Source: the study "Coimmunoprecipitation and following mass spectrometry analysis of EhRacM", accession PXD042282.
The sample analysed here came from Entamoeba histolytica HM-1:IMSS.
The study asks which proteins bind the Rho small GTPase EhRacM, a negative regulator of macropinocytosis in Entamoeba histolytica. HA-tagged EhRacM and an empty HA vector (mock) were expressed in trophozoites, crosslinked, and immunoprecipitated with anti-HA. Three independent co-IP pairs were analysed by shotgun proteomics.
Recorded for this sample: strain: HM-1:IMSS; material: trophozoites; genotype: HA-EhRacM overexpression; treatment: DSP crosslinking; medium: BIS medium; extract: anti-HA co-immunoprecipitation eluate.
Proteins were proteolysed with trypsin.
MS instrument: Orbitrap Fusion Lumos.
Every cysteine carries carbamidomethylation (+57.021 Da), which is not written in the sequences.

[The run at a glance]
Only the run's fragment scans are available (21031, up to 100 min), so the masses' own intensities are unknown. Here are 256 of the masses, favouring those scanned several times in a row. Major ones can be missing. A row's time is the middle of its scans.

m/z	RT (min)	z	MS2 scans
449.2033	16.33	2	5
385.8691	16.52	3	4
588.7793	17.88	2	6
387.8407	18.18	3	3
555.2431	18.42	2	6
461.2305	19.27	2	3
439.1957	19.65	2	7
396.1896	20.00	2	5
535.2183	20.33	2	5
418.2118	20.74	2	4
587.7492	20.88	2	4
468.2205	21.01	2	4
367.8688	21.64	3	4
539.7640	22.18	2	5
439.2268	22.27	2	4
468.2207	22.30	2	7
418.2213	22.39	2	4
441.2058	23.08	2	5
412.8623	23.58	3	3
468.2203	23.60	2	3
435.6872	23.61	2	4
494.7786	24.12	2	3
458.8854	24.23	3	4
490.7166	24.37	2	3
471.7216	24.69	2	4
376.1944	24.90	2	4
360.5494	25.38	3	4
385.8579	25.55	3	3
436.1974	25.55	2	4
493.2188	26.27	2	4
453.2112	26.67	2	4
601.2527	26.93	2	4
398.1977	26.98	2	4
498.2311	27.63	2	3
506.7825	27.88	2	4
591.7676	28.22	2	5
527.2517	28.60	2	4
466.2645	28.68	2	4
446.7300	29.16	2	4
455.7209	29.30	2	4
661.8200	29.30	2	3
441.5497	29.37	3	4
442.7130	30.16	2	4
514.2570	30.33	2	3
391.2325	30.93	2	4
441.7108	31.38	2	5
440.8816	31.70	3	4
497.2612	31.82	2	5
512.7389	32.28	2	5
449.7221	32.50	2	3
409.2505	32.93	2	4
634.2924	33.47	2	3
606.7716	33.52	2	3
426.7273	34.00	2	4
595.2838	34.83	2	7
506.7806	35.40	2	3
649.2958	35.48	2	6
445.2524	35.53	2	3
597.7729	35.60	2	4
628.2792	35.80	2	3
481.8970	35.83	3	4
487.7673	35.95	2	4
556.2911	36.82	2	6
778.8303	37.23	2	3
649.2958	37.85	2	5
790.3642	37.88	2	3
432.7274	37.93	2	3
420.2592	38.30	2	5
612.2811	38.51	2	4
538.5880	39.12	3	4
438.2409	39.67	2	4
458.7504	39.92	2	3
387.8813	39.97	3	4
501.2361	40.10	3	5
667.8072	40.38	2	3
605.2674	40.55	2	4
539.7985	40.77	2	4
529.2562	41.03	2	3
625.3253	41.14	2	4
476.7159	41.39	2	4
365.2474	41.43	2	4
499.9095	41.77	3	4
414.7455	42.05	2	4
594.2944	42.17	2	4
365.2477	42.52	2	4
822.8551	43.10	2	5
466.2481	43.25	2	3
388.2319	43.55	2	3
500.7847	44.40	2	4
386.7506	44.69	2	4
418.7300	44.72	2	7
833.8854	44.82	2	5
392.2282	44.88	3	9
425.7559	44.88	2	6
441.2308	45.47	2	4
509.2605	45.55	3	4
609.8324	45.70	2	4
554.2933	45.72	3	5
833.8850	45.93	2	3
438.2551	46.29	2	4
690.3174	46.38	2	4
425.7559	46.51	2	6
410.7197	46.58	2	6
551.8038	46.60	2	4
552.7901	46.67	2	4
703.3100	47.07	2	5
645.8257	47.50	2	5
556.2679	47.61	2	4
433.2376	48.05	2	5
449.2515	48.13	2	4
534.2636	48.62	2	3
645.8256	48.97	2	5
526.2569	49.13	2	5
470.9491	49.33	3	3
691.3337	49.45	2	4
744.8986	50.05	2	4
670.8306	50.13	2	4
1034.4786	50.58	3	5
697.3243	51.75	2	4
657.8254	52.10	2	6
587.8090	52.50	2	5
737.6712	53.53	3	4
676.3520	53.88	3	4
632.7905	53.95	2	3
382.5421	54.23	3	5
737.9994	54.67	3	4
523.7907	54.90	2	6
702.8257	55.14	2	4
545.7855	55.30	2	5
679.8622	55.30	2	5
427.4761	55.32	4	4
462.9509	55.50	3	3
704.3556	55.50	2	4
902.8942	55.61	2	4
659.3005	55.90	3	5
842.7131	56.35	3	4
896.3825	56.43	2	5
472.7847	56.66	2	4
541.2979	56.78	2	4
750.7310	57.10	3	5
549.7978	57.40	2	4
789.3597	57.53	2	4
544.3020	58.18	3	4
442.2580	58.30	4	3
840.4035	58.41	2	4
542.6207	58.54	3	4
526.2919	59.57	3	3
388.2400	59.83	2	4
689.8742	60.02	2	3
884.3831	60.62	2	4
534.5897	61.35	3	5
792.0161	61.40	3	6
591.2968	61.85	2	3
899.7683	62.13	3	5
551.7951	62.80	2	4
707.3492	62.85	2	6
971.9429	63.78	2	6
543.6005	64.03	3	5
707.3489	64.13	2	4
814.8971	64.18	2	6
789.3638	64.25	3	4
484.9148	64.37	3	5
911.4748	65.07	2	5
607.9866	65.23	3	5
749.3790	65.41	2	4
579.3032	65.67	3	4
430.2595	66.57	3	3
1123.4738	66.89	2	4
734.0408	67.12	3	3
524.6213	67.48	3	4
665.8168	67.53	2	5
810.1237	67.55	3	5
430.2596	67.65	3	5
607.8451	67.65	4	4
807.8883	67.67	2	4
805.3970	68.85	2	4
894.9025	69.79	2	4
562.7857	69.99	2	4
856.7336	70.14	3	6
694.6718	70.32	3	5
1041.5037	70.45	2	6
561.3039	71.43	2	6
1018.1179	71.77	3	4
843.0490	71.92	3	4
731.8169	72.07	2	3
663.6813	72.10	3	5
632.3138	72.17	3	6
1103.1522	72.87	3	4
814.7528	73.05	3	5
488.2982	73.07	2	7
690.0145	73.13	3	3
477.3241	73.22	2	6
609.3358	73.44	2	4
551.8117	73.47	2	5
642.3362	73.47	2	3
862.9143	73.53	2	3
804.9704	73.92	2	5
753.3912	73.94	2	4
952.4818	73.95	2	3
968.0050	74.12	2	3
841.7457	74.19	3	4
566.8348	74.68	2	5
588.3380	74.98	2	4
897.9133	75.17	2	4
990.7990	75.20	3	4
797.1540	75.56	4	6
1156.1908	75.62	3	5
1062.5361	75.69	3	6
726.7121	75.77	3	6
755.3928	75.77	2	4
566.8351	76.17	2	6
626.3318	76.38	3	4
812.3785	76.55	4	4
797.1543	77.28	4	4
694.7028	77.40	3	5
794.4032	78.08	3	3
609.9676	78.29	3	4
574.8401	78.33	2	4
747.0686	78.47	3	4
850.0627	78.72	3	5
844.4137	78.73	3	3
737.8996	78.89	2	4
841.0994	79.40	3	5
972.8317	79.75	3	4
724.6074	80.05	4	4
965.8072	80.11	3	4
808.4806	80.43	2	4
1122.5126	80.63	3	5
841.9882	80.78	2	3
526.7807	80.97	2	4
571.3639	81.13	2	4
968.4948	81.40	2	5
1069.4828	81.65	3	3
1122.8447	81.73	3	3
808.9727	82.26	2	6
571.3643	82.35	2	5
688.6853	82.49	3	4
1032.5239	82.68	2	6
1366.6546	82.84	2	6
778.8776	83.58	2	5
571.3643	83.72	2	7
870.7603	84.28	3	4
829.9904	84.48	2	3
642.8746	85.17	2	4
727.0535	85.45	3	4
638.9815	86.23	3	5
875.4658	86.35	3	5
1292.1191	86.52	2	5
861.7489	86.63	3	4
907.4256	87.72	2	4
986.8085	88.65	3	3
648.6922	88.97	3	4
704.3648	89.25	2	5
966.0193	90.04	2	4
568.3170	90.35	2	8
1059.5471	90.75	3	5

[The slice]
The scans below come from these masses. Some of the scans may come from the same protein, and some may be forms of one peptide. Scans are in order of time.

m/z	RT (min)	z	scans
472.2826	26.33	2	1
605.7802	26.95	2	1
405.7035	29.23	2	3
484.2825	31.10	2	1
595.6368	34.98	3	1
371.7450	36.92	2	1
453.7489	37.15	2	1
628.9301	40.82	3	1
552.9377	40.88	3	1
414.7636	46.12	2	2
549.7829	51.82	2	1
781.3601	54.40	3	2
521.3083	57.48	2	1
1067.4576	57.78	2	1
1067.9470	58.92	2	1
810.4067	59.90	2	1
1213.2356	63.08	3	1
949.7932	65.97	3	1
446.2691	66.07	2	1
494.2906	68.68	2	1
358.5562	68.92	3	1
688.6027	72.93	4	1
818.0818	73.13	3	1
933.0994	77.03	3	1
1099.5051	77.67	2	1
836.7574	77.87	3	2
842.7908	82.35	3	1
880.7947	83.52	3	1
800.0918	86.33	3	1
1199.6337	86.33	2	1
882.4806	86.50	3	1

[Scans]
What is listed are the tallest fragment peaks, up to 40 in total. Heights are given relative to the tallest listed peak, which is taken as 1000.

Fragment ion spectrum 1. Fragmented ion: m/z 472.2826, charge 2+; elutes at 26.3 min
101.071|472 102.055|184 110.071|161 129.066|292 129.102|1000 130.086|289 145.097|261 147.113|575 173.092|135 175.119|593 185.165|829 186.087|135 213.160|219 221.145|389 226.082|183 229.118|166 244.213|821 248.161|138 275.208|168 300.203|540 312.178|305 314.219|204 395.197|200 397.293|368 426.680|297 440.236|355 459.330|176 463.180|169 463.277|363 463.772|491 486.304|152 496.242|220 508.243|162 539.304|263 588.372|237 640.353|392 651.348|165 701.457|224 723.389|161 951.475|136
Peak identities: 101.071 a1, 102.055 immonium E, 129.102 y1-H2O, 130.086 y1-NH3, 147.113 y1, 226.082 b2-NH3, 275.208 y2, 459.330 y4, 463.277 prec-H2O++, 463.772 prec-NH3++, 588.372 y5, 651.348 b6-H2O, 701.457 y6
Candidates, best first:
1. QNLEALKK | 0.99
Protein: Dynamin-like protein (EHI_052740, C4M3R5)

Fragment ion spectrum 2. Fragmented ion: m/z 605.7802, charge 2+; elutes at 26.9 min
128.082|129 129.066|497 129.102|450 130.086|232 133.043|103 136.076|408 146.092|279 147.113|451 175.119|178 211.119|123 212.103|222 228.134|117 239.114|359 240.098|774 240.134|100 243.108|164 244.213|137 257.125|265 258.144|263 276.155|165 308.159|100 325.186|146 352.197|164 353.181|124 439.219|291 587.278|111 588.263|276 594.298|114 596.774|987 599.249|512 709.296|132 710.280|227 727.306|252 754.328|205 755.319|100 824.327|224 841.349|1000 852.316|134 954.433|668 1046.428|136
Peak identities: 129.102 y1-H2O, 130.086 y1-NH3, 133.043 immonium C(cam), 136.076 immonium Y, 147.113 y1, 228.134 int(IN), 239.114 b2-H2O, 240.098 b2-NH3, 243.108 int(NQ), 257.125 b2, 258.144 y2-H2O, 276.155 y2, 352.197 b3-H2O, 353.181 b3-NH3, 439.219 y3, 594.298 b5-H2O, 596.774 prec-H2O++, 599.249 y4, 709.296 y5-H2O, 710.280 y5-NH3, 727.306 y5, 754.328 b6-H2O, 755.319 b6-NH3, 824.327 y6-NH3, 841.349 y6, 954.433 y7, 1046.428 b8-H2O
Candidates, best first:
1. QQINQCYEK | 0.99
Protein: Dynamin-like protein (EHI_052740, C4M3R5)

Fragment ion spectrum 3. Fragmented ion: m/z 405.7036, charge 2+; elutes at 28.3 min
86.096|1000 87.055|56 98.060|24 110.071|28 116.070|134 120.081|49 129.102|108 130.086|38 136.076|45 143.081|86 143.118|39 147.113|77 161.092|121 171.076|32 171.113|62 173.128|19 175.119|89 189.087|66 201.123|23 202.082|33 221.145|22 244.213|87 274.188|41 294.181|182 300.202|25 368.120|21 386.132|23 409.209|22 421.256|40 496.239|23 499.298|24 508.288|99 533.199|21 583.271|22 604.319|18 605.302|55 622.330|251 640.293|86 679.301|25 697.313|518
Peak identities: 86.096 immonium L/I, 120.081 immonium F, 129.102 y1-H2O, 130.086 y1-NH3, 143.118 a2, 147.113 y1, 171.113 b2, 202.082 int(GGS), 294.181 y2, 409.209 y3, 496.239 y4, 583.271 y5, 640.293 y6, 679.301 y7-H2O, 697.313 y7
Candidates, best first:
1. IGGSSDFK | 0.99
Protein: Proteasome regulatory subunit, putative (EHI_005870, C4M2M2)

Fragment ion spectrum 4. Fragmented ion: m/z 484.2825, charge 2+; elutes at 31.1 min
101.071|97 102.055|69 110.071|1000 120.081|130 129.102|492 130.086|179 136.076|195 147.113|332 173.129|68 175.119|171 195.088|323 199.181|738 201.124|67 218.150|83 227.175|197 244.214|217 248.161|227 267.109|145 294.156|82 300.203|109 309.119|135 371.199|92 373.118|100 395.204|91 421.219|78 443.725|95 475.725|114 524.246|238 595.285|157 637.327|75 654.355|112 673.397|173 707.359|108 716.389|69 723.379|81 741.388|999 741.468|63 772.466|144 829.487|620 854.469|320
Peak identities: 102.055 immonium E, 110.071 immonium H, 129.102 y1-H2O, 130.086 y1-NH3, 147.113 y1, 199.181 a2, 201.124 y2-NH3, 218.150 y2, 227.175 b2, 267.109 int(HE), 371.199 y7++, 395.204 int(SGLH), 637.327 y6-NH3, 654.355 y6, 723.379 y7-H2O, 741.388 y7, 854.469 y8
Candidates, best first:
1. ILSGLHEAK | 0.99
Protein: Proteasome regulatory subunit, putative (EHI_005870, C4M2M2)

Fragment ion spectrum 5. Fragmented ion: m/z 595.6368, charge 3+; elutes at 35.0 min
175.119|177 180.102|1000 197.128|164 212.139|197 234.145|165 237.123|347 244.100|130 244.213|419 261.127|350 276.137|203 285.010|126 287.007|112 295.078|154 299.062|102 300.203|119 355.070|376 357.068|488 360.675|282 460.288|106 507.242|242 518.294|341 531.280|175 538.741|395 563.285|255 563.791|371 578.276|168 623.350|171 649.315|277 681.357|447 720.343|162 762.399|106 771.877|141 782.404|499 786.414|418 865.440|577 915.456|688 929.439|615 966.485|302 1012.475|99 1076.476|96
Peak identities: 234.145 y2, 360.675 b6++, 507.242 y5, 578.276 y6, 649.315 y7, 720.343 b6, 762.399 y8, 771.877 y15++, 966.485 y10
Candidates, best first:
1. KNPENHVGFIAAGSESK | 0.99
Protein: Proteasome regulatory subunit, putative (EHI_005870, C4M2M2)
Another precursor seems to contribute: IM[Oxidation]M[Oxidation]TYGGGSIK (2+, m/z 595.28): 261.127 b2, 518.294 y6, 681.357 y7, 782.404 y8, 929.439 y9, 1076.476 y10

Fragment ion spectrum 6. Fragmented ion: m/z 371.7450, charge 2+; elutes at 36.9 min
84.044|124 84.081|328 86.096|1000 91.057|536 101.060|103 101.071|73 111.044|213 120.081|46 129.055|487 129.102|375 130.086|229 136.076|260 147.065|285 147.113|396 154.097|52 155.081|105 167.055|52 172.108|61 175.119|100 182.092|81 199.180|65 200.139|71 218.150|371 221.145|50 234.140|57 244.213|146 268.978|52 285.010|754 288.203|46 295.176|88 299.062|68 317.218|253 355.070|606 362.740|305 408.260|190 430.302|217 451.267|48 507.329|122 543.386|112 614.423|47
Peak identities: 84.044 immonium Q-NH3, 84.081 immonium K-NH3, 86.096 immonium L/I, 101.071 a1, 129.102 y1-H2O, 130.086 y1-NH3, 147.113 y1, 172.108 a2, 182.092 b2-H2O, 200.139 y2-H2O, 218.150 y2, 295.176 b3-H2O, 317.218 y3, 362.740 prec-H2O++, 408.260 b4-H2O, 430.302 y4, 507.329 b5-H2O, 543.386 y5, 614.423 y6
Candidates, best first:
1. QALLVAK | 0.99
Protein: Proteasome regulatory subunit, putative (EHI_005870, C4M2M2)

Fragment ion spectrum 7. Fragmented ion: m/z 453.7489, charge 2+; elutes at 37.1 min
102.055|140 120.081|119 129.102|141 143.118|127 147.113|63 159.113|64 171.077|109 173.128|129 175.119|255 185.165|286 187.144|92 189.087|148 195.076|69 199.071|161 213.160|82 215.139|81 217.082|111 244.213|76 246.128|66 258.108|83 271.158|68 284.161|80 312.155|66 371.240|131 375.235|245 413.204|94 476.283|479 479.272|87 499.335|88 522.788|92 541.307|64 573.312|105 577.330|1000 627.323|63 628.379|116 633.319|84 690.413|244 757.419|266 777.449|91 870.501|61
Peak identities: 102.055 a1, 175.119 y1, 187.144 int(IT-CO), 189.087 a2, 199.071 b2-H2O, 215.139 int(IT), 217.082 b2, 312.155 b3-H2O, 375.235 y3, 413.204 b4-H2O, 476.283 y4, 577.330 y5, 690.413 y6, 777.449 y7
Candidates, best first:
1. ESITTSIR | 0.99
Protein: Dynamin-like protein (EHI_052740, C4M3R5)
Another precursor seems to contribute: VLTSSIEEKPVR (3+, m/z 453.26): 213.160 b2, 371.240 y3, 499.335 y4, 628.379 y5, 757.419 y6, 870.501 y7

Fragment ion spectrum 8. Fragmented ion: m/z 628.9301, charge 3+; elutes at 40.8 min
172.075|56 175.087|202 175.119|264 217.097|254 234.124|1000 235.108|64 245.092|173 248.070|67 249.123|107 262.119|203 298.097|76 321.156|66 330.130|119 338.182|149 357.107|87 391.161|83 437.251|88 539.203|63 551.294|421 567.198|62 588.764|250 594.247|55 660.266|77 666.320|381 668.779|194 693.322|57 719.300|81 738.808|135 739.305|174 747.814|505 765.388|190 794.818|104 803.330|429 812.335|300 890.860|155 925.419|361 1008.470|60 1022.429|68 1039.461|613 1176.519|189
Peak identities: 175.119 y1, 234.124 a2, 245.092 b2-NH3, 262.119 b2, 298.097 int(CH), 321.156 y2-NH3, 338.182 y2, 391.161 b3, 437.251 y3, 551.294 y4, 588.764 y9++, 660.266 y10-NH3++, 666.320 y5, 668.779 y10++, 719.300 y11++, 738.808 y12-H2O++, 739.305 y12-NH3++, 747.814 y12++, 765.388 y6, 803.330 y13-H2O++, 812.335 y13++, 925.419 y7, 1022.429 y8-NH3, 1039.461 y8, 1176.519 y9
Candidates, best first:
1. NFEGTCHNCVDNVYR | 0.99
Protein: Dynamin-like protein (EHI_052740, C4M3R5)

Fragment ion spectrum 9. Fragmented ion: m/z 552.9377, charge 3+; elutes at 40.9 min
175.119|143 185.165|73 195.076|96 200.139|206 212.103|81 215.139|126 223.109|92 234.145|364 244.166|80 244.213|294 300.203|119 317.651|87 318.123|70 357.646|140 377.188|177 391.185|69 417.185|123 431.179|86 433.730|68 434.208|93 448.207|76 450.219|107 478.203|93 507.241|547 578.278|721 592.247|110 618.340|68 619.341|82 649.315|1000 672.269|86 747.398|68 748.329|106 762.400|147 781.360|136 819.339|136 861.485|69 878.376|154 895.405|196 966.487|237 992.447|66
Compared with scan 5, the neutral mass is about 128.10 Da lighter. The peaks in common include that scan's y2, y5, y6, y7, y8 and y10. Shifted by that mass: that scan's b6 to 592.247 (b5 here).
Peak identities: 195.076 b2-NH3, 212.103 b2, 234.145 y2, 448.207 b8++, 450.219 y4, 478.203 int(PENH), 507.241 y5, 578.278 y6, 592.247 b5, 649.315 y7, 748.329 b7, 762.400 y8, 878.376 b8-NH3, 895.405 b8, 966.487 y10
Candidates, best first:
1. NPENHVGFIAAGSESK | 0.99
Protein: Proteasome regulatory subunit, putative (EHI_005870, C4M2M2)

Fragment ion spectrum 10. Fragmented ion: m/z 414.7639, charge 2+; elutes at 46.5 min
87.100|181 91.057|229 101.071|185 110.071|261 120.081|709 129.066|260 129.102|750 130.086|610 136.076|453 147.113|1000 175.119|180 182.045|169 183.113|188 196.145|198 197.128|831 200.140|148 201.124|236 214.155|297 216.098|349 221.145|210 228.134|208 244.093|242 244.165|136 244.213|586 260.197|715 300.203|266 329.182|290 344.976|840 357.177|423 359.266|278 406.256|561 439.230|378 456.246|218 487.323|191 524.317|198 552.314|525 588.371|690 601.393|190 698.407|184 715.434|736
Peak identities: 129.102 y1-H2O, 130.086 y1-NH3, 147.113 y1, 200.140 a2, 228.134 b2, 260.197 y2, 329.182 a3, 357.177 b3, 359.266 y3, 456.246 int(NEIV), 601.393 y5, 698.407 y6-NH3, 715.434 y6
Candidates, best first:
1. INEIVLK | 0.90

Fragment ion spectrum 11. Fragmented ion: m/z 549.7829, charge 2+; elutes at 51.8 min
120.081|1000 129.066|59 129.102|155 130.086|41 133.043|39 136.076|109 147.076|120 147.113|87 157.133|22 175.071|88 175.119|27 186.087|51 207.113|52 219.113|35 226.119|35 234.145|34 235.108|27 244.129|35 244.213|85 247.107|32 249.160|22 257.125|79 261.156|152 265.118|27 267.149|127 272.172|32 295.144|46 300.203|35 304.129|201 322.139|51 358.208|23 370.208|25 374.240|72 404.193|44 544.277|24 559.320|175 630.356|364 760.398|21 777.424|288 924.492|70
Peak identities: 120.081 immonium F, 129.066 int(AG), 129.102 y1-H2O, 130.086 y1-NH3, 147.076 a2, 147.113 y1, 175.071 b2, 186.087 int(GQ), 207.113 int(SF-CO), 219.113 int(FA), 235.108 int(SF), 244.129 y2-NH3, 257.125 int(AGQ), 261.156 y2, 267.149 int(FF-CO), 295.144 int(FF), 304.129 b3-H2O, 322.139 b3, 370.208 int(AGQI), 374.240 y3, 404.193 int(FAGQ), 559.320 y5, 630.356 y6, 760.398 y7-NH3, 777.424 y7, 924.492 y8
Candidates, best first:
1. SSFFAGQINK | 0.99
Protein: Dynamin-like protein (EHI_052740, C4M3R5)

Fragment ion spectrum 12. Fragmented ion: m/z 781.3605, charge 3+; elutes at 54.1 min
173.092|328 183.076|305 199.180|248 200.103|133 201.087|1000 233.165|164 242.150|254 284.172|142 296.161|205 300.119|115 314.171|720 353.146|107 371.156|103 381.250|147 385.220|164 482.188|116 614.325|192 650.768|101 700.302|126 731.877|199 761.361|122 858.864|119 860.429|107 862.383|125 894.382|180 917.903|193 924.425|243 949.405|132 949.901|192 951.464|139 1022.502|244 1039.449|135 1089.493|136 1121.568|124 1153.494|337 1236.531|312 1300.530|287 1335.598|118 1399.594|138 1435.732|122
Peak identities: 173.092 a2, 183.076 b2-H2O, 200.103 int(QA), 201.087 b2, 242.150 int(IQ), 284.172 y2, 296.161 b3-H2O, 314.171 b3, 385.220 y3, 614.325 y5, 650.768 y10++, 700.302 y11++, 761.361 y6, 858.864 y14++, 860.429 y7-CH4SO, 862.383 y15-CH4SO++, 894.382 y15++, 924.425 y7, 949.405 y16-H2O++, 949.901 y16-NH3++, 1039.449 y8, 1089.493 y9-CH4SO, 1153.494 y9, 1236.531 y10-CH4SO, 1300.530 y10, 1335.598 y11-CH4SO, 1399.594 y11
Candidates, best first:
1. EALIQASTEVM[Oxidation]NDYM[Oxidation]TQTHK | 0.99
Protein: Dynamin-like protein (EHI_052740, C4M3R5)
Another precursor seems to contribute: IFNNM[Oxidation]TAVAATAVATESKTEEK (3+, m/z 781.39): 951.464 y8, 1022.502 y9, 1121.568 y10, 1435.732 y14

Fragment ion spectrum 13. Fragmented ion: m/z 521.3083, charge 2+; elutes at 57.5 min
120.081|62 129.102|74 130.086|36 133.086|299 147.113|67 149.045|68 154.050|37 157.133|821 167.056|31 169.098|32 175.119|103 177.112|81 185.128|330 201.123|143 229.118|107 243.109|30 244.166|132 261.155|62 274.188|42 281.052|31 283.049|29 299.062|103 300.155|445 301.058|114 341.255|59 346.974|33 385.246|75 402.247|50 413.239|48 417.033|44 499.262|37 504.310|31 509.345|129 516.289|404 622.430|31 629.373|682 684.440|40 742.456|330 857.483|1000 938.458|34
Peak identities: 157.133 a2, 175.119 y1, 185.128 b2, 201.123 int(LD-CO), 229.118 int(LD), 243.109 int(NQ), 274.188 y2, 300.155 b3, 385.246 a4, 402.247 y3, 413.239 b4, 499.262 y4-NH3, 516.289 y4, 629.373 y5, 742.456 y6, 857.483 y7
Candidates, best first:
1. ALDIINQVR | 0.99
Protein: Dynamin-like protein (EHI_052740, C4M3R5)

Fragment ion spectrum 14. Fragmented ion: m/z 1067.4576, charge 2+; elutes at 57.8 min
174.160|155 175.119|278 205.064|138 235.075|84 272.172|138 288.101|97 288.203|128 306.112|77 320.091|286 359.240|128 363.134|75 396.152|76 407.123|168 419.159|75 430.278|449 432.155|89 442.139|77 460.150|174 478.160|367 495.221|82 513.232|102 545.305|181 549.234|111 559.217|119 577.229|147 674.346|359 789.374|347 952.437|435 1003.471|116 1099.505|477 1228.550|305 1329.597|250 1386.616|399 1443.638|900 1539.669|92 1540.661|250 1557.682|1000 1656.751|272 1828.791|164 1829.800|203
Peak identities: 175.119 y1, 205.064 int(M[Oxidation]G), 235.075 int(SM[Oxidation]), 288.101 b3-H2O, 288.203 y2, 306.112 b3, 320.091 int(M[Oxidation]GD), 359.240 y3, 363.134 b4, 407.123 int(SM[Oxidation]GD), 419.159 int(M[Oxidation]GDV), 430.278 y4, 460.150 b5-H2O, 478.160 b5, 513.232 b6-CH4SO, 545.305 y5, 549.234 a6, 559.217 b6-H2O, 577.229 b6, 674.346 y6, 789.374 y7, 952.437 y8, 1099.505 y9, 1228.550 y10, 1329.597 y11, 1386.616 y12, 1443.638 y13, 1539.669 y14-H2O, 1540.661 y14-NH3, 1557.682 y14, 1656.751 y15, 1828.791 y17, 1829.800 y17 M+1
Candidates, best first:
1. ASM[Oxidation]GDVNGGTEFYDEDAALR | 0.99
Protein: Proteasome regulatory subunit, putative (EHI_005870, C4M2M2)

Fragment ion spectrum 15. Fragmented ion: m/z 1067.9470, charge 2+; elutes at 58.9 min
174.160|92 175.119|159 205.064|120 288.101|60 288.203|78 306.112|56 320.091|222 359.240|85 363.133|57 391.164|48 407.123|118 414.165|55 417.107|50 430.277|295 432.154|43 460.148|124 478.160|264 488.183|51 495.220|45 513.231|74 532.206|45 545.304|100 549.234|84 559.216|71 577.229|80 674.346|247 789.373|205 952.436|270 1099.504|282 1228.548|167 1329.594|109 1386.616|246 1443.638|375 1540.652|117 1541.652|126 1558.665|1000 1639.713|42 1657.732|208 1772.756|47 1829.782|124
Relative to scan 14, this peptide measures about 0.98 Da heavier. Shared peaks include scan 14's y6, y7, y8, y9, y10, y11, y12 and y13. Shifted by that mass: scan 14's y14 to 1558.665, y15 to 1657.732, y17 to 1829.782.
Peak identities: 175.119 y1, 205.064 int(M[Oxidation]G), 288.101 b3-H2O, 288.203 y2, 306.112 b3, 320.091 int(M[Oxidation]GD), 359.240 y3, 363.133 b4, 407.123 int(SM[Oxidation]GD), 414.165 b5-CH4SO, 430.277 y4, 460.148 b5-H2O, 478.160 b5, 513.231 b6-CH4SO, 545.304 y5, 549.234 a6, 559.216 b6-H2O, 577.229 b6, 674.346 y6, 789.373 y7, 952.436 y8, 1099.504 y9, 1228.548 y10, 1329.594 y11, 1386.616 y12, 1443.638 y13, 1540.652 y14-H2O, 1541.652 y14-NH3, 1558.665 y14, 1639.713 y15-H2O, 1657.732 y15, 1772.756 y16, 1829.782 y17
Candidates, best first:
1. ASM[Oxidation]GDVN[Deamidated]GGTEFYDEDAALR | 0.99
Protein: Proteasome regulatory subunit, putative (EHI_005870, C4M2M2)

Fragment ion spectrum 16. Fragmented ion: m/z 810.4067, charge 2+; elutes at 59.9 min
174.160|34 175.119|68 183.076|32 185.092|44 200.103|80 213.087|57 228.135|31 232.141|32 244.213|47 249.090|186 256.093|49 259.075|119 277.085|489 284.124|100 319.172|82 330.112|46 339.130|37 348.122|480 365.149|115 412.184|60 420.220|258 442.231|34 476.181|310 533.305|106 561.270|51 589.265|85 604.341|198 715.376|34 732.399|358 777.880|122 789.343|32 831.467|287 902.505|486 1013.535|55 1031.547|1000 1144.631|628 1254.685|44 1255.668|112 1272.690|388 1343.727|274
Peak identities: 175.119 y1, 200.103 int(AQ), 213.087 b2-CH4SO, 228.135 int(VQ), 232.141 y2, 249.090 a2, 259.075 b2-H2O, 277.085 b2, 284.124 b3-CH4SO, 319.172 y3, 330.112 b3-H2O, 348.122 b3, 412.184 b4-CH4SO, 420.220 y4, 442.231 int(EAQI), 476.181 b4, 533.305 y5, 561.270 a5, 589.265 b5, 604.341 y6, 715.376 y7-NH3, 732.399 y7, 789.343 b7, 831.467 y8, 902.505 y9, 1013.535 y10-H2O, 1031.547 y10, 1144.631 y11, 1254.685 y12-H2O, 1255.668 y12-NH3, 1272.690 y12, 1343.727 y13
Candidates, best first:
1. M[Oxidation]EAQIEAVQAITSGR | 0.99
Protein: Proteasome regulatory subunit, putative (EHI_005870, C4M2M2)

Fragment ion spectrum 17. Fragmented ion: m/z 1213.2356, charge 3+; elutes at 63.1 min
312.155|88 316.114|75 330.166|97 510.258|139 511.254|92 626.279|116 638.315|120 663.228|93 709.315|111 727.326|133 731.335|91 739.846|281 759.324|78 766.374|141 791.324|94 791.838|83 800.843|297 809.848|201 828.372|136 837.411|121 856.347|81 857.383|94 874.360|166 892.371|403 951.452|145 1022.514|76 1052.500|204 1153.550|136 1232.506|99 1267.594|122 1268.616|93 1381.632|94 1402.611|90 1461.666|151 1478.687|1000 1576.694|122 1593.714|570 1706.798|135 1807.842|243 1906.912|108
Peak identities: 316.114 b3, 330.166 y3-NH3, 510.258 y4, 511.254 int(PQDGI), 626.279 int(PQDGID), 638.315 y5, 663.228 b6, 727.326 b7-CH4SO, 731.335 y13-NH3++, 739.846 y13++, 759.324 b14++, 766.374 y6, 791.324 b7, 800.843 b15-H2O++, 809.848 b15++, 828.372 b8-CH4SO, 837.411 y7, 857.383 b16-H2O++, 874.360 b8-H2O, 892.371 b8, 951.452 y8, 1052.500 y9, 1153.550 y10, 1232.506 b11, 1267.594 y11, 1381.632 y12, 1402.611 b13, 1461.666 y13-NH3, 1478.687 y13, 1576.694 y14-NH3, 1593.714 y14, 1706.798 y15, 1807.842 y16, 1906.912 y17
Candidates, best first:
1. EADEAM[Oxidation]KTPQDGIDTIVTIDPNNTTNAQQYEAK | 0.99
Protein: Dynamin-like protein (EHI_052740, C4M3R5)

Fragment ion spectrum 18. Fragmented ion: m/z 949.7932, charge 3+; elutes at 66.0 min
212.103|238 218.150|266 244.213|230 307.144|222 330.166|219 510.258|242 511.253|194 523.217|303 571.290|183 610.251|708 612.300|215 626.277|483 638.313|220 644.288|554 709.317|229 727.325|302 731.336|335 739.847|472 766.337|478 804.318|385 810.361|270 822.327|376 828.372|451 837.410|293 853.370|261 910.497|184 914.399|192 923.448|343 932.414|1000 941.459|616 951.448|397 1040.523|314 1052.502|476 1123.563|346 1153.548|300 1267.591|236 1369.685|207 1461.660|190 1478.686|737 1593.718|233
Compared with scan 17, this peptide measures about 790.33 Da lighter. The peaks in common include that scan's y7, y8, y9, y10, y11, y13, y13++ and y14.
Peak identities: 212.103 int(PN), 218.150 y2, 330.166 y3-NH3, 510.258 y4, 511.253 int(PQDGI), 612.300 b6, 626.277 int(PQDGID), 638.313 y5, 709.317 b7-H2O, 727.325 b7, 731.336 y13-NH3++, 739.847 y13++, 810.361 b8-H2O, 828.372 b8, 837.410 y7, 923.448 b9-H2O, 941.459 b9, 951.448 y8, 1040.523 b10, 1052.502 y9, 1123.563 b11-H2O, 1153.548 y10, 1267.591 y11, 1369.685 b13, 1461.660 y13-NH3, 1478.686 y13, 1593.718 y14
Candidates, best first:
1. TPQDGIDTIVTIDPNNTTNAQQYEAK | 0.98
Protein: Dynamin-like protein (EHI_052740, C4M3R5)

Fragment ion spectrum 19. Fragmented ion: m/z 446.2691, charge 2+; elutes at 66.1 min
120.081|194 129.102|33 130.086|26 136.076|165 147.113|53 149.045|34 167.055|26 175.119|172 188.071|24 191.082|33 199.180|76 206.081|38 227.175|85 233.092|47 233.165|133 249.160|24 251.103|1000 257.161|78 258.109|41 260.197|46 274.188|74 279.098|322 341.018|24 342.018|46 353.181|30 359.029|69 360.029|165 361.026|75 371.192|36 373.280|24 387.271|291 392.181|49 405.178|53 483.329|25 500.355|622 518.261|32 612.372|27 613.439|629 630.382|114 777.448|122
Peak identities: 136.076 immonium Y, 175.119 y1, 199.180 int(LL-CO), 227.175 int(LL), 251.103 a2, 257.161 y2-NH3, 274.188 y2, 279.098 b2, 387.271 y3, 392.181 b3, 483.329 y4-NH3, 500.355 y4, 613.439 y5
Candidates, best first:
1. DYLLIVR | 0.99
Protein: Dynamin-like protein (EHI_052740, C4M3R5)

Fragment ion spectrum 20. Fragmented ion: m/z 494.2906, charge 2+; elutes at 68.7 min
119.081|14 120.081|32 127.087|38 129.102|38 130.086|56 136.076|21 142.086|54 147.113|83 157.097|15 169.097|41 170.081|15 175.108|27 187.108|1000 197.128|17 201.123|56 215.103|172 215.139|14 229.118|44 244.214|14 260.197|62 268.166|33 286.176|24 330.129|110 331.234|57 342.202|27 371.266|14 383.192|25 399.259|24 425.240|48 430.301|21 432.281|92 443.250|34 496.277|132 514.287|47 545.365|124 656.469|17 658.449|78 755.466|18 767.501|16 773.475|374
Peak identities: 129.102 y1-H2O, 130.086 y1-NH3, 147.113 y1, 187.108 a2, 197.128 int(LT-H2O), 201.123 int(DI-CO), 215.103 b2, 215.139 int(LT), 229.118 int(DI), 260.197 y2, 268.166 int(LTA-H2O), 286.176 int(LTA), 330.129 b3, 331.234 y3, 342.202 int(DIL), 399.259 int(ILTA), 432.281 y4, 443.250 int(DILT), 545.365 y5, 658.449 y6, 755.466 y7-H2O, 773.475 y7
Candidates, best first:
1. DVDILTAIK | 0.99
Protein: Dynamin-like protein (EHI_052740, C4M3R5)

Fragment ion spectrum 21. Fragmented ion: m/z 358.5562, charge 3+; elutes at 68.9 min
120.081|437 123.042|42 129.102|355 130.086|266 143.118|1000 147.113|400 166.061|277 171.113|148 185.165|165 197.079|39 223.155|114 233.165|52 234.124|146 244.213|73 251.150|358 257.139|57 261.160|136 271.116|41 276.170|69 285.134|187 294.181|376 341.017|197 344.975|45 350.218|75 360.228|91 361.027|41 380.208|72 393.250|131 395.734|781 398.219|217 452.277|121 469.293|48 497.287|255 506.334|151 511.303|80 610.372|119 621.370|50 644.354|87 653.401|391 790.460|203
Peak identities: 120.081 immonium F, 129.102 y1-H2O, 130.086 y1-NH3, 143.118 a2, 147.113 y1, 171.113 b2, 223.155 int(IH-CO), 233.165 int(FL-CO), 251.150 int(IH), 257.139 int(HF-CO), 261.160 int(FL), 276.170 y2-H2O, 285.134 int(HF), 294.181 y2, 350.218 int(VIH), 360.228 int(FLV), 393.250 y3, 395.734 y6++, 398.219 int(IHF), 452.277 y7++, 497.287 int(VIHF), 506.334 y4, 511.303 int(IHFL), 653.401 y5, 790.460 y6
Candidates, best first:
1. AVIHFLVFK | 0.99
Protein: Dynamin-like protein (EHI_052740, C4M3R5)

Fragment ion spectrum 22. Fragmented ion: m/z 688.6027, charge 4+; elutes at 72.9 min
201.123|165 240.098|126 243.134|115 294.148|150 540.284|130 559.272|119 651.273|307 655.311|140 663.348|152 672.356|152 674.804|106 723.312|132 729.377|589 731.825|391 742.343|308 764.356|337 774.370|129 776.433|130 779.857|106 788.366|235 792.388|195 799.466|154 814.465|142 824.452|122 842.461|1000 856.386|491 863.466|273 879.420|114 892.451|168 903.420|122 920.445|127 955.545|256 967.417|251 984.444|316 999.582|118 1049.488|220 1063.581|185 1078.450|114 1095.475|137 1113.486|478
Peak identities: 294.148 y2, 651.273 b5, 663.348 y5, 674.804 b11++, 723.312 b12-NH3++, 731.825 b12++, 764.356 b6, 776.433 y6, 779.857 b13-NH3++, 788.366 b13++, 799.466 y7-CH4SO, 863.466 y7, 879.420 b15-H2O++, 892.451 b7, 999.582 y9-CH4SO, 1063.581 y9
Candidates, best first:
1. SRYEDIKPDDENLLSLSLQQIM[Oxidation]K | 0.99
Protein: Dynamin-like protein (EHI_052740, C4M3R5)

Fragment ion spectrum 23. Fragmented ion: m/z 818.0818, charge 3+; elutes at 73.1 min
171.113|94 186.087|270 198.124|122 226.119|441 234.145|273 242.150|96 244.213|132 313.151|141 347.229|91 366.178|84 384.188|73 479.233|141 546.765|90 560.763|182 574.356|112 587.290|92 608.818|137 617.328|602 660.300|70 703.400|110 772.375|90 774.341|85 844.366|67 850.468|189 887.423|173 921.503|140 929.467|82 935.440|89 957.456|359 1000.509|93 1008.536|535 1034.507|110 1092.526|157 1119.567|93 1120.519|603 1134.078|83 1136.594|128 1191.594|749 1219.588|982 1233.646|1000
Peak identities: 186.087 b2, 198.124 int(PQ-CO), 226.119 int(PQ), 234.145 y2, 313.151 int(PQS), 347.229 y3, 384.188 int(PQSA), 479.233 b9++, 560.763 b10++, 574.356 y5, 587.290 b6, 608.818 y11-NH3++, 617.328 y11++, 660.300 int(PQSAFE), 703.400 y6, 844.366 b8, 850.468 y7, 921.503 y8, 929.467 a9, 957.456 b9, 1008.536 y9, 1092.526 a10, 1119.567 y10-NH3, 1120.519 b10, 1134.078 y20++, 1136.594 y10, 1191.594 a11, 1219.588 b11, 1233.646 y11
Candidates, best first:
1. NASGTRPCLYVPQSAFENLISK | 0.99
Protein: Dynamin-like protein (EHI_052740, C4M3R5)

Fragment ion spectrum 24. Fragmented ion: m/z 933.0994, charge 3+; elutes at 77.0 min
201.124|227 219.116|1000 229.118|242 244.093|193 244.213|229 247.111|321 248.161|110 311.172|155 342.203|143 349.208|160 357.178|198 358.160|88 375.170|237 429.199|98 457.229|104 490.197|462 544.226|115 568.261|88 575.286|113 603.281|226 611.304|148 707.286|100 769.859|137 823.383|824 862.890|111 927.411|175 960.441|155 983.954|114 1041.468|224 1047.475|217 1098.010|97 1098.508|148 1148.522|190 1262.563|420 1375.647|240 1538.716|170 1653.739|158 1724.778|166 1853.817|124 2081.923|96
Peak identities: 201.124 int(DL-CO), 219.116 a2, 229.118 int(DL), 244.093 int(QD), 247.111 b2, 248.161 y2, 311.172 b3-CH4SO, 342.203 int(DLI), 349.208 y3, 357.178 int(QDL), 358.160 int(DIE), 375.170 b3, 429.199 int(DIEA), 457.229 int(DLID), 490.197 b4, 575.286 a5, 603.281 b5, 611.304 y5, 769.859 y13++, 823.383 y7, 862.890 y15++, 927.411 y16++, 960.441 y8, 983.954 y17++, 1041.468 y18++, 1047.475 y9, 1098.010 y19++, 1098.508 y19++ M+1, 1148.522 y10, 1262.563 y11, 1375.647 y12, 1538.716 y13, 1653.739 y14, 1724.778 y15, 1853.817 y16, 2081.923 y18
Candidates, best first:
1. M[Oxidation]VQDLIDIEADYINTSHPDFDTTK | 0.99
Protein: Dynamin-like protein (EHI_052740, C4M3R5)

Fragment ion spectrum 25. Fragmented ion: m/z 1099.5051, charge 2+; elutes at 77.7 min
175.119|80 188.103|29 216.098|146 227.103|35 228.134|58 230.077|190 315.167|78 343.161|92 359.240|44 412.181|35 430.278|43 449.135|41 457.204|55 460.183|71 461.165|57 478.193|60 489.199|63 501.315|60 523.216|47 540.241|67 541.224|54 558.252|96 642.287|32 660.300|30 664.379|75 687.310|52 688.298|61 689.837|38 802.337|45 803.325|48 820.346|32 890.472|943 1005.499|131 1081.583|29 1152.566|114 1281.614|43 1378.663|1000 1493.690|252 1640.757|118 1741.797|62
Peak identities: 175.119 y1, 188.103 int(NT-CO), 216.098 int(NT), 227.103 int(PE), 228.134 int(LN), 230.077 b3, 315.167 a4, 343.161 b4, 359.240 y3, 430.278 y4, 457.204 b5, 478.193 int(NTFD), 489.199 int(FDPE), 501.315 y5, 540.241 b6-H2O, 541.224 b6-NH3, 558.252 b6, 664.379 y6, 687.310 b7-H2O, 688.298 b7-NH3, 689.837 y12++, 802.337 b8-H2O, 803.325 b8-NH3, 820.346 b8, 890.472 y8, 1005.499 y9, 1152.566 y10, 1281.614 y11, 1378.663 y12, 1493.690 y13, 1640.757 y14, 1741.797 y15
Candidates, best first:
1. DGGLNTFDPEFDPEYAAAIR | 0.99
Protein: Proteasome regulatory subunit, putative (EHI_005870, C4M2M2)

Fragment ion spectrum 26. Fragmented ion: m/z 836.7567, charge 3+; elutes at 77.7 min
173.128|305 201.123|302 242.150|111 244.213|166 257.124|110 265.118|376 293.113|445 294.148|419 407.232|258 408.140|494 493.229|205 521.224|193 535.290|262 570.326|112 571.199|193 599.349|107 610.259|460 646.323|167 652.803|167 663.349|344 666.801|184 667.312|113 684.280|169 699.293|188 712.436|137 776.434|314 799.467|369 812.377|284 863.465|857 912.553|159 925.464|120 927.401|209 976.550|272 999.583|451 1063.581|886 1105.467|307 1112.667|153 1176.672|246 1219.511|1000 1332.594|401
Compared with scan 22, the neutral mass is about 243.13 Da lighter. Recurring here: that scan's y2, y5, y6, y7 and y9. Moved by the same mass, divided by the ion's charge: scan 22's b5 to 408.140 (b3 here), b6 to 521.224 (b4 here), b12++ to 610.259 (b10++ here), b13++ to 666.801 (b11++ here).
Peak identities: 173.128 int(LS-CO), 201.123 int(LS), 242.150 int(LQ), 257.124 int(QQ), 265.118 a2, 293.113 b2, 294.148 y2, 407.232 y3, 408.140 b3, 493.229 a4, 521.224 b4, 535.290 y4, 571.199 int(PDDEN), 599.349 y5-CH4SO, 610.259 b10++, 646.323 y5-NH3, 663.349 y5, 666.801 b11++, 684.280 int(PDDENL), 712.436 y6-CH4SO, 776.434 y6, 799.467 y7-CH4SO, 863.465 y7, 912.553 y8-CH4SO, 976.550 y8, 999.583 y9-CH4SO, 1063.581 y9, 1105.467 b9, 1112.667 y10-CH4SO, 1176.672 y10, 1219.511 b10, 1332.594 b11
Candidates, best first:
1. YEDIKPDDENLLSLSLQQIM[Oxidation]K | 0.99
Protein: Dynamin-like protein (EHI_052740, C4M3R5)

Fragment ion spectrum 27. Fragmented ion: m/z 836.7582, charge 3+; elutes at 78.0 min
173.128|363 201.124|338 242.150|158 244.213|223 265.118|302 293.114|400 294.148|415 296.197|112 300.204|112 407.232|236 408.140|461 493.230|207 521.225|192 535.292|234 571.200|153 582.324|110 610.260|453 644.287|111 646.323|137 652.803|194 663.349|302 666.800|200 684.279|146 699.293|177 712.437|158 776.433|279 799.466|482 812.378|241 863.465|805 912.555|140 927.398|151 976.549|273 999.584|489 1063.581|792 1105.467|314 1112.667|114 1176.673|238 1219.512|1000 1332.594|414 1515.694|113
The same precursor as scan 26 and at about the same time. Shared peaks include scan 26's y3, y4, y5, y6, y7, y8, y9 and y10.
Peak identities: 173.128 int(LS-CO), 201.124 int(LS), 242.150 int(LQ), 265.118 a2, 293.114 b2, 294.148 y2, 407.232 y3, 408.140 b3, 493.230 a4, 521.225 b4, 535.292 y4, 571.200 int(PDDEN), 610.260 b10++, 646.323 y5-NH3, 663.349 y5, 666.800 b11++, 684.279 int(PDDENL), 712.437 y6-CH4SO, 776.433 y6, 799.466 y7-CH4SO, 863.465 y7, 912.555 y8-CH4SO, 976.549 y8, 999.584 y9-CH4SO, 1063.581 y9, 1105.467 b9, 1112.667 y10-CH4SO, 1176.673 y10, 1219.512 b10, 1332.594 b11, 1515.694 b13-NH3
Candidates, best first:
1. YEDIKPDDENLLSLSLQQIM[Oxidation]K | 0.99
Protein: Dynamin-like protein (EHI_052740, C4M3R5)

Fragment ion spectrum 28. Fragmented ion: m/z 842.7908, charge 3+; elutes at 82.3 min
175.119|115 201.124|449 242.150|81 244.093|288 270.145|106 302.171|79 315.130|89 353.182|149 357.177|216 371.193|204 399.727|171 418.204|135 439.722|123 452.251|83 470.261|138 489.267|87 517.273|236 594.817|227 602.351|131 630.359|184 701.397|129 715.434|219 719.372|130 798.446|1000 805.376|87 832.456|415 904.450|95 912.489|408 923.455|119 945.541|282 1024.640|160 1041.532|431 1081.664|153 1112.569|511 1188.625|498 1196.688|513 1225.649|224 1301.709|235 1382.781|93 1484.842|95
Peak identities: 175.119 y1, 242.150 int(LQ), 244.093 int(NE), 315.130 int(NEA), 357.177 int(LQD), 399.727 y7++, 418.204 y3, 470.261 int(LLQD), 517.273 y4, 594.817 b10++, 630.359 y5, 701.397 y6, 719.372 b6, 798.446 y7, 832.456 b7, 912.489 y8, 945.541 b8, 1041.532 y9, 1112.569 y10, 1188.625 b10, 1225.649 y11, 1301.709 b11
Candidates, best first:
1. KLYNEALLQDLLAENPAIVNER | 0.99
Protein: Dynamin-like protein (EHI_052740, C4M3R5)

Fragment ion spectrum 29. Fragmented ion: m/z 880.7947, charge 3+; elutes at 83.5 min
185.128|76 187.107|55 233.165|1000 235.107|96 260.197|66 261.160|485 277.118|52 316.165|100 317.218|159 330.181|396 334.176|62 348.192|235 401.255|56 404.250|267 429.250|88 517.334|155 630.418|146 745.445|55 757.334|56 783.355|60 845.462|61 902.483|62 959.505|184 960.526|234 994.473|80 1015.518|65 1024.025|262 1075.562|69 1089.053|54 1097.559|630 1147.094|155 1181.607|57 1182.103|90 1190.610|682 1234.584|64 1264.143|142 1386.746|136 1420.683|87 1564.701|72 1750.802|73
Peak identities: 187.107 int(SV), 233.165 a2, 235.107 int(FS), 260.197 y2, 261.160 b2, 277.118 int(FE), 316.165 int(FSV-H2O), 317.218 y3, 330.181 b3-H2O, 334.176 int(FSV), 348.192 b3, 404.250 y4, 429.250 b4-H2O, 517.334 y5, 630.418 y6, 745.445 y7, 845.462 y15++, 902.483 y16++, 959.505 y17++, 1015.518 y18-NH3++, 1024.025 y18++, 1075.562 y10, 1089.053 y19-NH3++, 1097.559 y19++, 1147.094 y20++, 1181.607 y21-H2O++, 1182.103 y21-H2O++ M+1, 1190.610 y21++, 1264.143 y22++, 1386.746 y13
Candidates, best first:
1. IFSVFENNFRPTIDSQDILSGIK | 0.99
Protein: Dynamin-like protein (EHI_052740, C4M3R5)

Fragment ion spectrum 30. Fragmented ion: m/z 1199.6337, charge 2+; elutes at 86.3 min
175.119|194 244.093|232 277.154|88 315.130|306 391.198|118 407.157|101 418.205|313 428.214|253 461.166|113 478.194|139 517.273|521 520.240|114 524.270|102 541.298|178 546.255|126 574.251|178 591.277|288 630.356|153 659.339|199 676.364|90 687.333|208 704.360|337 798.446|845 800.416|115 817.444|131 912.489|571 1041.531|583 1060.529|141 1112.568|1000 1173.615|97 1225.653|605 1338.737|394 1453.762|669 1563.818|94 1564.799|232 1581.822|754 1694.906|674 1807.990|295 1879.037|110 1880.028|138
Relative to scan 28, this peptide measures about 128.10 Da lighter. Shared peaks include scan 28's y3, y4, y5, y7, y8, y9, y10 and y11. Moved by the same mass: scan 28's b6 to 591.277 (b5 here), b7 to 704.360 (b6 here), b8 to 817.444 (b7 here), b10 to 1060.529 (b9 here), b11 to 1173.615 (b10 here).
Peak identities: 175.119 y1, 244.093 int(NE), 277.154 b2, 315.130 int(NEA), 391.198 b3, 407.157 int(YNE), 418.205 y3, 428.214 int(NEAL), 478.194 int(YNEA), 517.273 y4, 520.240 b4, 574.251 b5-NH3, 591.277 b5, 630.356 y5, 676.364 a6, 687.333 b6-NH3, 704.360 b6, 798.446 y7, 800.416 b7-NH3, 817.444 b7, 912.489 y8, 1041.531 y9, 1060.529 b9, 1112.568 y10, 1173.615 b10, 1225.653 y11, 1338.737 y12, 1453.762 y13, 1563.818 y14-H2O, 1564.799 y14-NH3, 1581.822 y14, 1694.906 y15, 1807.990 y16, 1879.037 y17, 1880.028 y17 M+1
Candidates, best first:
1. LYNEALLQDLLAENPAIVNER | 0.99
Protein: Dynamin-like protein (EHI_052740, C4M3R5)

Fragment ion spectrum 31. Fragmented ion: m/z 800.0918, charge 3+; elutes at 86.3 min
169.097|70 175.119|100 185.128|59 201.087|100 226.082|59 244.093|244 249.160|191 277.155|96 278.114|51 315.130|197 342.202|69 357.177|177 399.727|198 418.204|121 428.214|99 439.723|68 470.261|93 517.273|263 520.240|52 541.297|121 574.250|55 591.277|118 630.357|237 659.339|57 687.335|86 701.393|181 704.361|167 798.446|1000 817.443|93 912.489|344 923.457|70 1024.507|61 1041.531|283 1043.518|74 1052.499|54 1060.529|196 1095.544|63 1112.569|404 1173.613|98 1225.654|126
The same neutral mass as scan 30, at another charge and at about the same time. Recurring here: scan 30's y3, y4, y5, y7, y8, y9, y10 and y11.
Peak identities: 169.097 int(PA), 175.119 y1, 185.128 int(AL), 201.087 int(EA), 226.082 int(NE-H2O), 244.093 int(NE), 249.160 a2, 277.155 b2, 278.114 int(YN), 315.130 int(NEA), 342.202 int(DLL), 357.177 int(LQD), 399.727 y7++, 418.204 y3, 428.214 int(NEAL), 470.261 int(LLQD), 517.273 y4, 520.240 b4, 574.250 b5-NH3, 591.277 b5, 630.357 y5, 687.335 b6-NH3, 701.393 y6, 704.361 b6, 798.446 y7, 817.443 b7, 912.489 y8, 1024.507 y9-NH3, 1041.531 y9, 1060.529 b9, 1095.544 y10-NH3, 1112.569 y10, 1173.613 b10, 1225.654 y11
Candidates, best first:
1. LYNEALLQDLLAENPAIVNER | 0.99
Protein: Dynamin-like protein (EHI_052740, C4M3R5)

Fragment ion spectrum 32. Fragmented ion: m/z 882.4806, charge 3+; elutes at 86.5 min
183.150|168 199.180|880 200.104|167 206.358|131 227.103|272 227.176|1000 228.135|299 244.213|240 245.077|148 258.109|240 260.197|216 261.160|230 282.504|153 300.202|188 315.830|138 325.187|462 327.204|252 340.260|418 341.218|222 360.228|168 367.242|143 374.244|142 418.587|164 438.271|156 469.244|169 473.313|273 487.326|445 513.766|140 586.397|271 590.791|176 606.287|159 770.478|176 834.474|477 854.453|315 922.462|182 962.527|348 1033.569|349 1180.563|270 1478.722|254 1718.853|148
Peak identities: 199.180 a2, 200.104 int(AQ), 227.176 b2, 228.135 int(LN), 245.077 int(DE), 260.197 y2, 261.160 int(LF), 325.187 int(PLN), 327.204 int(VNL), 340.260 b3, 341.218 int(LNI), 360.228 int(LFV), 374.244 int(ILF), 438.271 int(PLNI), 473.313 int(ILFV), 487.326 b4, 586.397 b5, 770.478 y7-CH4SO, 834.474 y7, 962.527 y8, 1033.569 y9, 1478.722 y13
Candidates, best first:
1. IILFVGSPLNINSDEAQTM[Oxidation]VNLLK | 0.90
Protein: Proteasome regulatory subunit, putative (EHI_005870, C4M2M2)

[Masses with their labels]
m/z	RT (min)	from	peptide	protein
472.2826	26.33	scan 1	QNLEALKK	Dynamin-like protein (C4M3R5)
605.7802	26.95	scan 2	QQINQCYEK	Dynamin-like protein (C4M3R5)
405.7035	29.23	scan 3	IGGSSDFK	Proteasome regulatory subunit, putative (C4M2M2)
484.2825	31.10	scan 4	ILSGLHEAK	Proteasome regulatory subunit, putative (C4M2M2)
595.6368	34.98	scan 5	KNPENHVGFIAAGSESK	Proteasome regulatory subunit, putative (C4M2M2)
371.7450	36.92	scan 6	QALLVAK	Proteasome regulatory subunit, putative (C4M2M2)
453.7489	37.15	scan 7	ESITTSIR	Dynamin-like protein (C4M3R5)
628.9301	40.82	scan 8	NFEGTCHNCVDNVYR	Dynamin-like protein (C4M3R5)
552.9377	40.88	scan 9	NPENHVGFIAAGSESK	Proteasome regulatory subunit, putative (C4M2M2)
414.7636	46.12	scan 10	INEIVLK	-
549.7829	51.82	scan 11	SSFFAGQINK	Dynamin-like protein (C4M3R5)
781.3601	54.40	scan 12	EALIQASTEVM[Oxidation]NDYM[Oxidation]TQTHK	Dynamin-like protein (C4M3R5)
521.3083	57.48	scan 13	ALDIINQVR	Dynamin-like protein (C4M3R5)
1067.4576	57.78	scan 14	ASM[Oxidation]GDVNGGTEFYDEDAALR	Proteasome regulatory subunit, putative (C4M2M2)
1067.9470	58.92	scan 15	ASM[Oxidation]GDVN[Deamidated]GGTEFYDEDAALR	Proteasome regulatory subunit, putative (C4M2M2)
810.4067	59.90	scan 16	M[Oxidation]EAQIEAVQAITSGR	Proteasome regulatory subunit, putative (C4M2M2)
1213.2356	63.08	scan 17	EADEAM[Oxidation]KTPQDGIDTIVTIDPNNTTNAQQYEAK	Dynamin-like protein (C4M3R5)
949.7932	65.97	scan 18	TPQDGIDTIVTIDPNNTTNAQQYEAK	Dynamin-like protein (C4M3R5)
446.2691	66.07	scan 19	DYLLIVR	Dynamin-like protein (C4M3R5)
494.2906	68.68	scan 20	DVDILTAIK	Dynamin-like protein (C4M3R5)
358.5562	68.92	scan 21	AVIHFLVFK	Dynamin-like protein (C4M3R5)
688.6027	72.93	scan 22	SRYEDIKPDDENLLSLSLQQIM[Oxidation]K	Dynamin-like protein (C4M3R5)
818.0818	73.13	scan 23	NASGTRPCLYVPQSAFENLISK	Dynamin-like protein (C4M3R5)
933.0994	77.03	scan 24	M[Oxidation]VQDLIDIEADYINTSHPDFDTTK	Dynamin-like protein (C4M3R5)
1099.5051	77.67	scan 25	DGGLNTFDPEFDPEYAAAIR	Proteasome regulatory subunit, putative (C4M2M2)
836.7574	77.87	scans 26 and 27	YEDIKPDDENLLSLSLQQIM[Oxidation]K	Dynamin-like protein (C4M3R5)
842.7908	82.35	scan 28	KLYNEALLQDLLAENPAIVNER	Dynamin-like protein (C4M3R5)
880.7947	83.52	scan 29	IFSVFENNFRPTIDSQDILSGIK	Dynamin-like protein (C4M3R5)
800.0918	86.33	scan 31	LYNEALLQDLLAENPAIVNER	Dynamin-like protein (C4M3R5)
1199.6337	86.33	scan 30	LYNEALLQDLLAENPAIVNER	Dynamin-like protein (C4M3R5)
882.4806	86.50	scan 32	IILFVGSPLNINSDEAQTM[Oxidation]VNLLK	Proteasome regulatory subunit, putative (C4M2M2)

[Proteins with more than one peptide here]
- Scans 1, 2, 7, 8, 11, 12, 13, 17, 18, 19, 20, 21, 22, 23, 24, 26, 27, 28, 29, 30 and 31: 19 peptides of Dynamin-like protein (EHI_052740, C4M3R5). These scans cover residues 294-302, 305-327, 354-407, 411-425, 447-490, 494-526, 531-540, 553-560, 581-587, 597-605, 617-638 and 643-659 of its 663 residues.
- Scans 3, 4, 5, 6, 9, 14, 15, 16, 25 and 32: 9 peptides of Proteasome regulatory subunit, putative (EHI_005870, C4M2M2). These scans cover residues 25-39, 42-58, 71-94, 109-132 and 189-228 of its 300 residues.